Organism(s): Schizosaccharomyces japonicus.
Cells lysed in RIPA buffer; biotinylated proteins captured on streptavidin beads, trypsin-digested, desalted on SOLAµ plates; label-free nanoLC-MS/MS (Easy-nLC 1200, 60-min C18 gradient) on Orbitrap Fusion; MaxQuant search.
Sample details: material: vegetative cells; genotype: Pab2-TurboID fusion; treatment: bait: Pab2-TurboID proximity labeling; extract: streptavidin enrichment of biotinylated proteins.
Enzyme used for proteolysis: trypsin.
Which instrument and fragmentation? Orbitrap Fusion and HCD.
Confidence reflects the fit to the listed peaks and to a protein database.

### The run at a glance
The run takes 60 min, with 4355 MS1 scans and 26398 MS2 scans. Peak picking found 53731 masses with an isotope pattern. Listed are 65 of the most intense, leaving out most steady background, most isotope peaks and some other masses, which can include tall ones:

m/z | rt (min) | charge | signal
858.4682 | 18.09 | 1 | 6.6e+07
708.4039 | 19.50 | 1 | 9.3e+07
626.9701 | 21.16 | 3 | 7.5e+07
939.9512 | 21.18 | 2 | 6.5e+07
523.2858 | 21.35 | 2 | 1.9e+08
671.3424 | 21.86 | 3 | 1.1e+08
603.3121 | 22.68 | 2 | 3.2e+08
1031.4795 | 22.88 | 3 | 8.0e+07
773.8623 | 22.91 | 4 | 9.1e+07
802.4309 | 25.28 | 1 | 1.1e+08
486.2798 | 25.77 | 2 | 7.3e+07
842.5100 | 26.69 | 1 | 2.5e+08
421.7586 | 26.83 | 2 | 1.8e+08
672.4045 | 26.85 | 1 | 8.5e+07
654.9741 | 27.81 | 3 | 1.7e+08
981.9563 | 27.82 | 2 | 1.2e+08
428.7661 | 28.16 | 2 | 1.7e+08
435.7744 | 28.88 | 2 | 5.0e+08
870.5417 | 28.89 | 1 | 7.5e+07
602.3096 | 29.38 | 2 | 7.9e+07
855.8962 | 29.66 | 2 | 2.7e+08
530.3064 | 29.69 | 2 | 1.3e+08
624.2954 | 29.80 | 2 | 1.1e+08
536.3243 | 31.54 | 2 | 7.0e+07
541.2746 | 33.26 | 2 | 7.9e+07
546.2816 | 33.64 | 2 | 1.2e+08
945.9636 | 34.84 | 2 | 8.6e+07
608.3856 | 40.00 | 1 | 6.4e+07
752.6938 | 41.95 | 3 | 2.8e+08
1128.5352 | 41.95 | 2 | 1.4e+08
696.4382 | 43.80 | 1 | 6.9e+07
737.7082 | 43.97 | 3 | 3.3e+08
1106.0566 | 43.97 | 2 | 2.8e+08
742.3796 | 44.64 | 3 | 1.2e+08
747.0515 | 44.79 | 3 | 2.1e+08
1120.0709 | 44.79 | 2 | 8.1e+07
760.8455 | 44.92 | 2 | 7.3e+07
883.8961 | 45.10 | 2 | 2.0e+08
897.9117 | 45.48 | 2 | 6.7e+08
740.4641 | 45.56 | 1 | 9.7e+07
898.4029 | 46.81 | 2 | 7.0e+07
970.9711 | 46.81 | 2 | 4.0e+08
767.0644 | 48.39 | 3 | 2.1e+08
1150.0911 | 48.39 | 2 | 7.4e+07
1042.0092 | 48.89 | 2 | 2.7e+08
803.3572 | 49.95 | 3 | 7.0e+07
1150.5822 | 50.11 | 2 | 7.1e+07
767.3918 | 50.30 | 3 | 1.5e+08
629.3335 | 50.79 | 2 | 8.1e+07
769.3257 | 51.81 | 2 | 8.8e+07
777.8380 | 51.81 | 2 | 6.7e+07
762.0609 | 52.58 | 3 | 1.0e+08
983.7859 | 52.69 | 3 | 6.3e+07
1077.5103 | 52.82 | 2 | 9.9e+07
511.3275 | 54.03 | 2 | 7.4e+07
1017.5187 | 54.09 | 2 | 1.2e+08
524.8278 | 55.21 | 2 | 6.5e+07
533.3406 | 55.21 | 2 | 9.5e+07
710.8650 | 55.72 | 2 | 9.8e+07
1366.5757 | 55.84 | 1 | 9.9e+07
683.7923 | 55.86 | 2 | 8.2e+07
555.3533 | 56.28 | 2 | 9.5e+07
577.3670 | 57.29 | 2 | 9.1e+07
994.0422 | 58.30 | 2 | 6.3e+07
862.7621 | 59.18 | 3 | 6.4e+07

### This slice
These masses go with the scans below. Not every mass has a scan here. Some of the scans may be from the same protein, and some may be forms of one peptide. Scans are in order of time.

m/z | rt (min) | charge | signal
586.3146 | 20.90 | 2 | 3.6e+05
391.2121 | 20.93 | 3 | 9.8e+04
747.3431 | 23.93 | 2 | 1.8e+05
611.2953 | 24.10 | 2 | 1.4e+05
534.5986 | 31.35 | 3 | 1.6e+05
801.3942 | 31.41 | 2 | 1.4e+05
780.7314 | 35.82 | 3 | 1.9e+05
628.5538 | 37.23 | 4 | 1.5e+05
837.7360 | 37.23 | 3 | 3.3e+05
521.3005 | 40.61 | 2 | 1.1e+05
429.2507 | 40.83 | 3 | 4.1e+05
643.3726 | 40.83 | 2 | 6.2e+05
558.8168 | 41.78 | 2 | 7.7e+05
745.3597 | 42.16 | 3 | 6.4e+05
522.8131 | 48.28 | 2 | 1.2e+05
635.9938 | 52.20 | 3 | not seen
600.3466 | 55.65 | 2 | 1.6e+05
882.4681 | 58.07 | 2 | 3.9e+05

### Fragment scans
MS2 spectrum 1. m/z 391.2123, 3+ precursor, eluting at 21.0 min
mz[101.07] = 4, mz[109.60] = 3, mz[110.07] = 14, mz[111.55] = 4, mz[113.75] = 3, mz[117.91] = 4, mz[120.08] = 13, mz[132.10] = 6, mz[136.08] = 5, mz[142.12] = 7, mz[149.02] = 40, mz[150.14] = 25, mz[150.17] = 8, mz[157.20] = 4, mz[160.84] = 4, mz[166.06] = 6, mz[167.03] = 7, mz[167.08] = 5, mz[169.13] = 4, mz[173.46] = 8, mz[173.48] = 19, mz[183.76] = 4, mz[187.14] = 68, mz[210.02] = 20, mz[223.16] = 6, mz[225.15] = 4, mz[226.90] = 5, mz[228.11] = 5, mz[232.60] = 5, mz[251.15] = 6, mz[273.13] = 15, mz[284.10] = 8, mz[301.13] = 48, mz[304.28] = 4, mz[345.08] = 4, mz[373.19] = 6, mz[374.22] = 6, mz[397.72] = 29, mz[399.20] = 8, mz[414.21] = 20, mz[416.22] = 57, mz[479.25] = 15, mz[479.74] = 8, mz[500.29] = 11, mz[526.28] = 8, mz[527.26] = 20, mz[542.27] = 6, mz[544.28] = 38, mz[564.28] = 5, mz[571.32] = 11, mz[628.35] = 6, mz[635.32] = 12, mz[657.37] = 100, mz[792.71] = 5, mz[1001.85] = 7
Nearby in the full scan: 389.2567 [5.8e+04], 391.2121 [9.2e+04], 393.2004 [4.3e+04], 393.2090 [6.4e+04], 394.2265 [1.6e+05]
Ions assigned: 416.22 -> y4, 544.28 -> y5 +Q, 657.37 -> y6 +I, 397.72 -> y7²⁺ +H, 479.25 -> y8²⁺ +Y, 628.35 -> b5, 399.20 -> y4-NH3, 526.28 -> y5-H2O, 527.26 -> y5-NH3, 187.14 -> a2, 223.16 -> int. HI-CO, 251.15 -> int. HI, 273.13 -> int. YH-CO, 301.13 -> int. YH, 414.21 -> int. IYH, 542.27 -> int. YHIQ, 101.07 -> imm. Q, 110.07 -> imm. H, 136.08 -> imm. Y
Sequence: TIYHIQPSGR (confidence 0.99)
Protein: S-adenosylmethionine synthase (sam1, B6K4U6)

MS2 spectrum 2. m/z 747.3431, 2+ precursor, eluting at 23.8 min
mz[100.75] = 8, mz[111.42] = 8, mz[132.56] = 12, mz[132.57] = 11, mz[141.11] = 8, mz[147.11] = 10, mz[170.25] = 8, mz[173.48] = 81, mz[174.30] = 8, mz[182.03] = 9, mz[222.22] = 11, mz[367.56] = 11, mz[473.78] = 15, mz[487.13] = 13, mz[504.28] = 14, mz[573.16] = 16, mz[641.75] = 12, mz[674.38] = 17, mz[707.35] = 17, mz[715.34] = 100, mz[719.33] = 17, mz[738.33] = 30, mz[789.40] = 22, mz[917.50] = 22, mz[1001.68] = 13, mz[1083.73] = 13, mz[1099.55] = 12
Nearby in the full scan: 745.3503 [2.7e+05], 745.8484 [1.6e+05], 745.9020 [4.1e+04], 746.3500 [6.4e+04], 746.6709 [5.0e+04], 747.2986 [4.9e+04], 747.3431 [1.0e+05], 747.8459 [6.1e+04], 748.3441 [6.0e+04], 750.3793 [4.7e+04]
Ions assigned: 504.28 -> y4, 674.38 -> y6 +GI, 789.40 -> y7 +D, 917.50 -> y8 +K, 715.34 -> p-CH4SO²⁺, 738.33 -> p-H2O²⁺
Sequence: (ac)-M(ox)EEEKDGITVER (confidence 0.85) or something else (confidence 0.15)
Protein: Zinc finger protein Mlo2 (mlo2, B6K280)

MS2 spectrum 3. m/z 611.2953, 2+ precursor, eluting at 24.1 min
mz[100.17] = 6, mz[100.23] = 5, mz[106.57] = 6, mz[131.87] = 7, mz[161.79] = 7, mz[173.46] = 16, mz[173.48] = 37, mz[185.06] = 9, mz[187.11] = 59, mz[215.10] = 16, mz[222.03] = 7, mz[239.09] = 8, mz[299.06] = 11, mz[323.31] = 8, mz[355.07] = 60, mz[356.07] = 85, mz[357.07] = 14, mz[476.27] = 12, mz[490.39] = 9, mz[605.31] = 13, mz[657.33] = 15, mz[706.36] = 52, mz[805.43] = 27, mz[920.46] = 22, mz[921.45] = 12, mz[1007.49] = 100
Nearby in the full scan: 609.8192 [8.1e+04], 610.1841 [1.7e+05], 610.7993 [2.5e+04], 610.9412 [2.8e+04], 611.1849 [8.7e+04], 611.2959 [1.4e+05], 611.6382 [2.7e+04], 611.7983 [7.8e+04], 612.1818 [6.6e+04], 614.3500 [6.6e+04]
Ions assigned: 476.27 -> y4, 605.31 -> y5 +E, 706.36 -> y6 +T, 805.43 -> y7 +V, 920.46 -> y8 +D, 1007.49 -> y9 +S, 215.10 -> b2 +DV, 187.11 -> a2
Sequence: DVSDVTEVTEK (confidence 0.99)
Protein: RNA helicase (dbp3, B6K5V5)

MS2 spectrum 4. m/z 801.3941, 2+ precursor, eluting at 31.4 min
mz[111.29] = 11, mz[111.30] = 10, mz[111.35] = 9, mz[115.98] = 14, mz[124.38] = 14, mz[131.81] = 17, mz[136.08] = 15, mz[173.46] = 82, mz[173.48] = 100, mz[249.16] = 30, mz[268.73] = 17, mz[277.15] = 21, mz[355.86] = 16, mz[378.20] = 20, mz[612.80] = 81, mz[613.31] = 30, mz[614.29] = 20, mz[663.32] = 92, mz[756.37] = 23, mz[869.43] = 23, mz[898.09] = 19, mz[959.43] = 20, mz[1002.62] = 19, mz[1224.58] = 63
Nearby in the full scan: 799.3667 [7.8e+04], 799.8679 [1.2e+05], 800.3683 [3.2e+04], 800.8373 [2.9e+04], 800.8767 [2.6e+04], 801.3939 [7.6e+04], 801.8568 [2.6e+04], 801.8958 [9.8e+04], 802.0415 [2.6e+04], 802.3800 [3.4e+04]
Ions assigned: 614.29 -> y5, 756.37 -> y7 +AA, 1224.58 -> y11, 612.80 -> y11²⁺, 663.32 -> y12²⁺ +T, 277.15 -> b2 +YI, 378.20 -> b3 +T, 249.16 -> a2, 136.08 -> imm. Y
Sequence: YITPEEIAAHNSEK (confidence 0.90)
Protein: Cytochrome b5 (cyb502, B6K5F4)

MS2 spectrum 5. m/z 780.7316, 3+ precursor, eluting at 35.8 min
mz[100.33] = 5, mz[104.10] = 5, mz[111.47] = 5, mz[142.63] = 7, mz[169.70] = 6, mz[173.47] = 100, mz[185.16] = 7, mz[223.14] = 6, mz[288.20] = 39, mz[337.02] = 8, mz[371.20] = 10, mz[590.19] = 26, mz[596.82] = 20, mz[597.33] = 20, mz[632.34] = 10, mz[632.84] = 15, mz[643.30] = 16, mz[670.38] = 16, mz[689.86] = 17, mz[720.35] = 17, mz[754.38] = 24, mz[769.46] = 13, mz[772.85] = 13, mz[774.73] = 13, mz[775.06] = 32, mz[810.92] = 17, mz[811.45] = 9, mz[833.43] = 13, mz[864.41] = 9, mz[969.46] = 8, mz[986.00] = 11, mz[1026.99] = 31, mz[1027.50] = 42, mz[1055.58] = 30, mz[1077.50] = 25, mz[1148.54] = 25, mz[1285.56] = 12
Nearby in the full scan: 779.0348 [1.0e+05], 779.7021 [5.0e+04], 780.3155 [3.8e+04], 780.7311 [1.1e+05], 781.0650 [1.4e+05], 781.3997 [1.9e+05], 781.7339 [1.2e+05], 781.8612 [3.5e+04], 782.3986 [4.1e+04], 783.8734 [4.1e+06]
Ions assigned: 288.20 -> y2 +LR, 720.35 -> y6, 833.43 -> y7 +I, 1077.50 -> y9 +DE, 1148.54 -> y10 +A, 643.30 -> y11²⁺ +H, 371.20 -> b3 +RVD, 670.38 -> b6 +TVV, 769.46 -> b7 +V, 1055.58 -> b10 +SAQ, 596.82 -> b11²⁺ +H, 632.34 -> b12²⁺ +A, 689.86 -> b13²⁺ +D, 754.38 -> b14²⁺ +E, 810.92 -> b15²⁺ +I, 1026.99 -> b19²⁺, 774.73 -> p-H2O³⁺, 775.06 -> p-NH3³⁺, 597.33 -> b11²⁺ M+1, 632.84 -> b12²⁺ M+1, 1027.50 -> b19²⁺ M+1
Sequence: RVDTVVVSAQHADEISTEDLR (confidence 0.99)
Protein: S-adenosylmethionine synthase (sam1, B6K4U6)

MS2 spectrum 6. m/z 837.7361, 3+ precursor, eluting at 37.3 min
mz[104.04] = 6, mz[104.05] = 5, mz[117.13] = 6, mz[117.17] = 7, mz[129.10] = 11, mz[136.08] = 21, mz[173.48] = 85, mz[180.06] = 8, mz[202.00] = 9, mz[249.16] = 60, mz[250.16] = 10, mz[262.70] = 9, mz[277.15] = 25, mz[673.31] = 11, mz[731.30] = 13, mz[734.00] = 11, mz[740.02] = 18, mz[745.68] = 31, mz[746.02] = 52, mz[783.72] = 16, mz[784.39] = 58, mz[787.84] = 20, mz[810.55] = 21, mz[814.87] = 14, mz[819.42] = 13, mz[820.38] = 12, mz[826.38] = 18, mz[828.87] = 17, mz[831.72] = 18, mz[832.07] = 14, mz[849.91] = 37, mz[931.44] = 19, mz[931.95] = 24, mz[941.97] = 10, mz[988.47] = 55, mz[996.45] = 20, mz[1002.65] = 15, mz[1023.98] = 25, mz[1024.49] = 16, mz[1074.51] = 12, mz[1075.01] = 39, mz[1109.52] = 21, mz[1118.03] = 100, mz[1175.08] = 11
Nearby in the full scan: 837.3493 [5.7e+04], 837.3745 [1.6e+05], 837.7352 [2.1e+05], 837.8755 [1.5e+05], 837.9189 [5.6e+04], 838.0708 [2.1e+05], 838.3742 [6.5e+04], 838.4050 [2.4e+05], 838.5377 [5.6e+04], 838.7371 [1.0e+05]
Ions assigned: 784.39 -> y6, 849.91 -> y14²⁺, 931.44 -> y15²⁺ +Y, 988.47 -> y16²⁺ +N, 1023.98 -> y17²⁺ +A, 1074.51 -> y18²⁺ +T, 1118.03 -> y19²⁺ +S, 745.68 -> y19³⁺, 277.15 -> b2 +YL, 129.10 -> y1-H2O, 1109.52 -> y19-NH3²⁺, 249.16 -> a2, 831.72 -> p-H2O³⁺, 136.08 -> imm. Y, 746.02 -> y19³⁺ M+1, 931.95 -> y15²⁺ M+1
Sequence: YLSTANYGHFTDQTKPWEQPK (confidence 0.90)
Protein: S-adenosylmethionine synthase (sam1, B6K4U6)

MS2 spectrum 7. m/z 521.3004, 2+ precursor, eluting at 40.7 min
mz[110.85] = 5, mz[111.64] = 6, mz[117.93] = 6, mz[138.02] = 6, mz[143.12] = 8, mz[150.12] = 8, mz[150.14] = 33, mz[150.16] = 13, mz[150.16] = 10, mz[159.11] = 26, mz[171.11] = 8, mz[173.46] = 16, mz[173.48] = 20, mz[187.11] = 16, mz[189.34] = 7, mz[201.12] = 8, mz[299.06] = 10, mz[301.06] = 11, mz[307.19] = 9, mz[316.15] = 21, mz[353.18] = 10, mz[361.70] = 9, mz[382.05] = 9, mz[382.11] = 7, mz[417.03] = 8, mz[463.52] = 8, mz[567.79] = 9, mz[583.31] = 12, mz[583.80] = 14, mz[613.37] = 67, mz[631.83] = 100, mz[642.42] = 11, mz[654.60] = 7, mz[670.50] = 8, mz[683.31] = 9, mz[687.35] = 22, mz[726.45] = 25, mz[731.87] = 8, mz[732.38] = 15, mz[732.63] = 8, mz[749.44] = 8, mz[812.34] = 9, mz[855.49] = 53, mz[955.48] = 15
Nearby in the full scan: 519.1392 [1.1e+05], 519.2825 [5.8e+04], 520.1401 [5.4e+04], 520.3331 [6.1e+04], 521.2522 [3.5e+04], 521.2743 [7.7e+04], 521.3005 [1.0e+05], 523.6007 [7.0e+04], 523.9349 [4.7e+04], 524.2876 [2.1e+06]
Ions assigned: 613.37 -> y5, 307.19 -> y5²⁺, 726.45 -> y6 +L, 855.49 -> y7 +E, 187.11 -> b2 +SV, 316.15 -> b3 +E, 159.11 -> a2
Sequence: SVELPEVIR (confidence 0.60) or something else (confidence 0.40)
Protein: Threonine dehydratase (tda1, B6JWQ1), if the peptide is right

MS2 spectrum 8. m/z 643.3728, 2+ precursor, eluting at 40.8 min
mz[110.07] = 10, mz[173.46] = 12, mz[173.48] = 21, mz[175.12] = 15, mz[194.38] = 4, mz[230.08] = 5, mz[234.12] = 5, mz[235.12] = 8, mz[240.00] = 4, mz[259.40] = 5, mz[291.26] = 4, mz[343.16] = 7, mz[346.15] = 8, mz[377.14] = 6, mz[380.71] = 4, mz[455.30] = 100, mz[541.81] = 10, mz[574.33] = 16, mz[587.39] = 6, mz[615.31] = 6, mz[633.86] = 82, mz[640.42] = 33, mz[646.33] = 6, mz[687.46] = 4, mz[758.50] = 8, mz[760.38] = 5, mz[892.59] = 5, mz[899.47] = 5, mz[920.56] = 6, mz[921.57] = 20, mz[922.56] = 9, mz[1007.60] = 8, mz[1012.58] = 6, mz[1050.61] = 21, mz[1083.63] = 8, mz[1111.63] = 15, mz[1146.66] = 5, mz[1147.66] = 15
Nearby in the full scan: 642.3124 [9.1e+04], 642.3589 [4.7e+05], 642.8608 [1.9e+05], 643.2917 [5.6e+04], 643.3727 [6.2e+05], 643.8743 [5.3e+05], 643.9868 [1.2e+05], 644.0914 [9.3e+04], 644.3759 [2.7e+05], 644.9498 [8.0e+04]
Ions assigned: 175.12 -> y1 +R, 640.42 -> y6, 455.30 -> y8²⁺ +LR, 377.14 -> b3 +NFD, 646.33 -> b5 +LR, 899.47 -> b8 +PGV, 1111.63 -> b10 +LV, 892.59 -> y8-NH3, 1007.60 -> y9-NH3, 234.12 -> a2, 1083.63 -> a10
Sequence: NFDLRPGVLVR (confidence 0.90)
Protein: S-adenosylmethionine synthase (sam1, B6K4U6)

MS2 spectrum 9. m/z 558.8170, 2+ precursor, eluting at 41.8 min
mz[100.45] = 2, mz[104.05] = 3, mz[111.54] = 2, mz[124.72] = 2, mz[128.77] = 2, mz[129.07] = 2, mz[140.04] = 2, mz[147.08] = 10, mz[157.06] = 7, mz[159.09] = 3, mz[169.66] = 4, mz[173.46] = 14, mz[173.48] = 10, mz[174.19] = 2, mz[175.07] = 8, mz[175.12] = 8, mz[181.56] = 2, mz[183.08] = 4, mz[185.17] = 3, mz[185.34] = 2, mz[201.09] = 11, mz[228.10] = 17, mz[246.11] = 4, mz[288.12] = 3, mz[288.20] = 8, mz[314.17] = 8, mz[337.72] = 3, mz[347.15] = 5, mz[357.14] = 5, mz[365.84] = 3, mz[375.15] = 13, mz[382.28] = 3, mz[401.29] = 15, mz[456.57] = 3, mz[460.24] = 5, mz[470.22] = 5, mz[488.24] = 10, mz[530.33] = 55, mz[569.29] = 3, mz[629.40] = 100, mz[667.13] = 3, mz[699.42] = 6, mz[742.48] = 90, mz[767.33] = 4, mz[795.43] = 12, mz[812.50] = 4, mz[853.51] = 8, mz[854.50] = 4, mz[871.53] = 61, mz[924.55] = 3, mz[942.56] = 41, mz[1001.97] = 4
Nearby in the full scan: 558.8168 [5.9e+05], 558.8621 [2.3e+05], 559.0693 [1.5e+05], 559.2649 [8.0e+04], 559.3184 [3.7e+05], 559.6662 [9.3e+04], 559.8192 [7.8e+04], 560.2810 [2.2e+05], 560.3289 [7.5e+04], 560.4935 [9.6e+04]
Ions assigned: 175.12 -> y1 +R, 288.20 -> y2 +I, 401.29 -> y3 +I, 530.33 -> y4 +E, 629.40 -> y5 +V, 742.48 -> y6 +L, 871.53 -> y7 +E, 942.56 -> y8 +A, 175.07 -> b2 +SS, 246.11 -> b3 +A, 375.15 -> b4 +E, 488.24 -> b5 +L, 853.51 -> y7-H2O, 854.50 -> y7-NH3, 924.55 -> y8-H2O, 157.06 -> b2-H2O, 228.10 -> b3-H2O, 357.14 -> b4-H2O, 470.22 -> b5-H2O, 569.29 -> b6-H2O, 147.08 -> a2, 347.15 -> a4, 460.24 -> a5, 183.08 -> int. AE-H2O, 201.09 -> int. AE, 314.17 -> int. AEL
Sequence: SSAELVEIIR (confidence 0.99)
Protein: S-adenosylmethionine synthase (sam1, B6K4U6)

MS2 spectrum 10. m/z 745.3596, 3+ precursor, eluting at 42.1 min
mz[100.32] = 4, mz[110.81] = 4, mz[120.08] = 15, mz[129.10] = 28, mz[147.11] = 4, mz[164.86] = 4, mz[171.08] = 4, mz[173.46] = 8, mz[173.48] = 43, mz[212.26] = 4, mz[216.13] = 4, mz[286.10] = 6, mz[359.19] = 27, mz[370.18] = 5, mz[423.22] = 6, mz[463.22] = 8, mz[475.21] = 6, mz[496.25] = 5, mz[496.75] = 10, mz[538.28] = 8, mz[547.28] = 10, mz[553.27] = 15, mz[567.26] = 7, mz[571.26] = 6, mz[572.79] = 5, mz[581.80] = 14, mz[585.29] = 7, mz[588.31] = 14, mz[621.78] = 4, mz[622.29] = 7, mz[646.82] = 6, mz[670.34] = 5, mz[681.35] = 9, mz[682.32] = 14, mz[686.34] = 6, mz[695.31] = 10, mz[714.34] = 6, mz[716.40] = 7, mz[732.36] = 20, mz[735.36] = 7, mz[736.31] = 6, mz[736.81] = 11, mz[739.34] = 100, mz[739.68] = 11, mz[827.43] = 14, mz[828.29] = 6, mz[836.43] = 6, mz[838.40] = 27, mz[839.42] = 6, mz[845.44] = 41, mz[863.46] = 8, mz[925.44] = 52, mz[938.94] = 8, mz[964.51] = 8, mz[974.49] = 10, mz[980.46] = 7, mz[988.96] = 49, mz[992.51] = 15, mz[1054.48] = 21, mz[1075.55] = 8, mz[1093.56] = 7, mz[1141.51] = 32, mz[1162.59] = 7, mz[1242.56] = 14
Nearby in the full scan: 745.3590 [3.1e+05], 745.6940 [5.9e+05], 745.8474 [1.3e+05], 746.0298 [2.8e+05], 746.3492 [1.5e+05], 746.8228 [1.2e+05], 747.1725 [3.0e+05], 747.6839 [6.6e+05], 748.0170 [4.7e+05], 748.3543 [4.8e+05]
Ions assigned: 147.11 -> y1 +K, 359.19 -> y3 +PD, 496.25 -> y4 +H, 553.27 -> y5 +G, 682.32 -> y6 +E, 739.34 -> y7 +G, 838.40 -> y8 +V, 925.44 -> y9 +S, 463.22 -> y9²⁺, 1054.48 -> y10 +E, 1141.51 -> y11 +S, 571.26 -> y11²⁺, 1242.56 -> y12 +T, 621.78 -> y12²⁺, 695.31 -> y13²⁺ +F, 988.96 -> y18²⁺, 585.29 -> b5, 732.36 -> b6 +F, 845.44 -> b7 +L, 423.22 -> b7²⁺, 992.51 -> b8 +F, 496.75 -> b8²⁺, 1093.56 -> b9 +T, 547.28 -> b9²⁺, 129.10 -> y1-H2O, 980.46 -> y18-NH3²⁺, 714.34 -> b6-H2O, 827.43 -> b7-H2O, 974.49 -> b8-H2O, 1075.55 -> b9-H2O, 538.28 -> b9-H2O²⁺, 1162.59 -> b10-H2O, 581.80 -> b10-H2O²⁺, 964.51 -> a8, 739.68 -> p-NH3³⁺, 588.31 -> int. PETFL, 120.08 -> imm. F
Sequence: (ac)-SKPETFLFTSESVGEGHPDK (confidence 0.99)
Protein: S-adenosylmethionine synthase (sam1, B6K4U6)

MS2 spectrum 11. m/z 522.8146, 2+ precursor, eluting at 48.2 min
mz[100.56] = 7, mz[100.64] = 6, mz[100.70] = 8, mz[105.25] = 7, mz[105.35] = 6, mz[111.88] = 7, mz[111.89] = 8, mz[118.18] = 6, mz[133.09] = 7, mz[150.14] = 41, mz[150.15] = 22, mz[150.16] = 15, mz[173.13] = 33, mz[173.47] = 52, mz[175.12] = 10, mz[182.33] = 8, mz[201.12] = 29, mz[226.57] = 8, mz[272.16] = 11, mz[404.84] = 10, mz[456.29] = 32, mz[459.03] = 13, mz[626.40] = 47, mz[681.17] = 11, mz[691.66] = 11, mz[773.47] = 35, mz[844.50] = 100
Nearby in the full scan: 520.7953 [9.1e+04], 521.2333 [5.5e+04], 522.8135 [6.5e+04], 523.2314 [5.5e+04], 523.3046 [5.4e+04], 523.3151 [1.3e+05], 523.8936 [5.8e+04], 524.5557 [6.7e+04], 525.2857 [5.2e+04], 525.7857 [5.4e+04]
Ions assigned: 175.12 -> y1 +R, 456.29 -> y4 +PAL, 626.40 -> y6 +GI, 773.47 -> y7 +F, 844.50 -> y8 +A, 201.12 -> b2 +TV, 272.16 -> b3 +A, 173.13 -> a2
Sequence: TVAFGIPALR (confidence 0.99)
Protein: RNA helicase (dbp3, B6K5V5)

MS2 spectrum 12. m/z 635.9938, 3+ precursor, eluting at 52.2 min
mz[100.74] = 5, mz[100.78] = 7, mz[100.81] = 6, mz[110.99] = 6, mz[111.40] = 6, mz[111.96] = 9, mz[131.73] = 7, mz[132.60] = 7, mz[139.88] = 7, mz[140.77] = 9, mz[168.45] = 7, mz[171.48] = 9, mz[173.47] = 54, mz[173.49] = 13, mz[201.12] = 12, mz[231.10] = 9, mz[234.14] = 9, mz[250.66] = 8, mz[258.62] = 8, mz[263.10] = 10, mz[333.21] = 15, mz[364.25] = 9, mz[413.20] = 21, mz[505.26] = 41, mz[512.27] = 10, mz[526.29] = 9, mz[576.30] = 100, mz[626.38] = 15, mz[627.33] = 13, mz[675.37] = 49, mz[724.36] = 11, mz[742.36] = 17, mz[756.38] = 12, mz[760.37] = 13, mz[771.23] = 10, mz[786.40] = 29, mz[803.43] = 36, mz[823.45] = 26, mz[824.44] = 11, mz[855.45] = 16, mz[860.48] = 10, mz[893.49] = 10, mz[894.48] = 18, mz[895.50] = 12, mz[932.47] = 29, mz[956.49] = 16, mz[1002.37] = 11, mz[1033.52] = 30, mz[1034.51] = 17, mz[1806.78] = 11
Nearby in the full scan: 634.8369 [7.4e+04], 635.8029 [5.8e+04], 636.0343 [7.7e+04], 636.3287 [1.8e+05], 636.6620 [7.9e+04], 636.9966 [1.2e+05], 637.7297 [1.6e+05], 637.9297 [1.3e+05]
Ions assigned: 234.14 -> y2 +SK, 333.21 -> y3 +V, 505.26 -> y5 +GD, 576.30 -> y6 +A, 675.37 -> y7 +V, 803.43 -> y8 +Q, 932.47 -> y9 +E, 1033.52 -> y10 +T, 201.12 -> b2 +VT, 760.37 -> b7, 786.40 -> y8-NH3, 413.20 -> b4-H2O, 512.27 -> b5-H2O, 742.36 -> b7-H2O, 855.45 -> b8-H2O, 956.49 -> b9-H2O, 231.10 -> int. TE
Sequence: VTETVTEITEQVAGDVSK (confidence 0.99)
Protein: RNA helicase (dbp3, B6K5V5)

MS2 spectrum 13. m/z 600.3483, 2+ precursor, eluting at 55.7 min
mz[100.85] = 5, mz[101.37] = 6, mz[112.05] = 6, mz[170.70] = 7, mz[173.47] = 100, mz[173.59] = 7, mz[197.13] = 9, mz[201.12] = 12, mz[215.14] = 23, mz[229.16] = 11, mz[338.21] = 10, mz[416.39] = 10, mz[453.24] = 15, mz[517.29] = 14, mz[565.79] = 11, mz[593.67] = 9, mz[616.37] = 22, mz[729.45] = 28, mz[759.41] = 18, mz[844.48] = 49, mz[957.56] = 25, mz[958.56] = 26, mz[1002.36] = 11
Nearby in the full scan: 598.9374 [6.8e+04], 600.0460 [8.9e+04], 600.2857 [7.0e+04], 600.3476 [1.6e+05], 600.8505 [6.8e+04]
Ions assigned: 517.29 -> y4, 729.45 -> y6 +IV, 844.48 -> y7 +D, 957.56 -> y8 +L, 338.21 -> b3-H2O, 215.14 -> a2, 958.56 -> y8 M+1
Sequence: ELLDIVEQLK (confidence 0.99)
Protein: mRNA cleavage and polyadenylation specificity factor complex subunit Ctf1 (ctf1, B6K5P6)

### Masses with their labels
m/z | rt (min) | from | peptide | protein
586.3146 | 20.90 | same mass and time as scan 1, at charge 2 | TIYHIQPSGR | sam1
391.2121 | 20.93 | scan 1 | TIYHIQPSGR | sam1
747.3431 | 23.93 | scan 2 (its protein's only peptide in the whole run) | (ac)-M(ox)EEEKDGITVER | mlo2 (rests on one peptide)
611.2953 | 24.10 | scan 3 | DVSDVTEVTEK | dbp3
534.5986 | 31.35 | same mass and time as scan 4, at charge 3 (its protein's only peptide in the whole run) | YITPEEIAAHNSEK | cyb502 (rests on one peptide)
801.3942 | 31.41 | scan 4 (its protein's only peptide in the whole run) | YITPEEIAAHNSEK | cyb502 (rests on one peptide)
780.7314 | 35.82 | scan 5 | RVDTVVVSAQHADEISTEDLR | sam1
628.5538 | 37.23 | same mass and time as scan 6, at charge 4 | YLSTANYGHFTDQTKPWEQPK | sam1
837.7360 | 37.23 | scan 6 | YLSTANYGHFTDQTKPWEQPK | sam1
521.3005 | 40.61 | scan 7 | SVELPEVIR (uncertain) | tda1, if the peptide is right
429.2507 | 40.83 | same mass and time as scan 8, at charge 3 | NFDLRPGVLVR | sam1
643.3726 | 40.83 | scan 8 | NFDLRPGVLVR | sam1
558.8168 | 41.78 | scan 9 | SSAELVEIIR | sam1
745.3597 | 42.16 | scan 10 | (ac)-SKPETFLFTSESVGEGHPDK | sam1
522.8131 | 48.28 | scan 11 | TVAFGIPALR | dbp3
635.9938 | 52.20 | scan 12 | VTETVTEITEQVAGDVSK | dbp3
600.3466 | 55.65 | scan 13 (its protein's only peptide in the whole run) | ELLDIVEQLK | ctf1 (rests on one peptide)
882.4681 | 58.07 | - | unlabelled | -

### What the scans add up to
- Scans 1, 5, 6, 8, 9 and 10: 6 peptides of S-adenosylmethionine synthase (sam1, B6K4U6). These scans cover residues 2-21, 188-208, 229-238, 330-339, 341-351 and 360-380 of its 384 residues.
- Scans 3, 11 and 12: 3 peptides of RNA helicase (dbp3, B6K5V5). These scans cover residues 37-47, 52-69 and 191-200 of its 554 residues.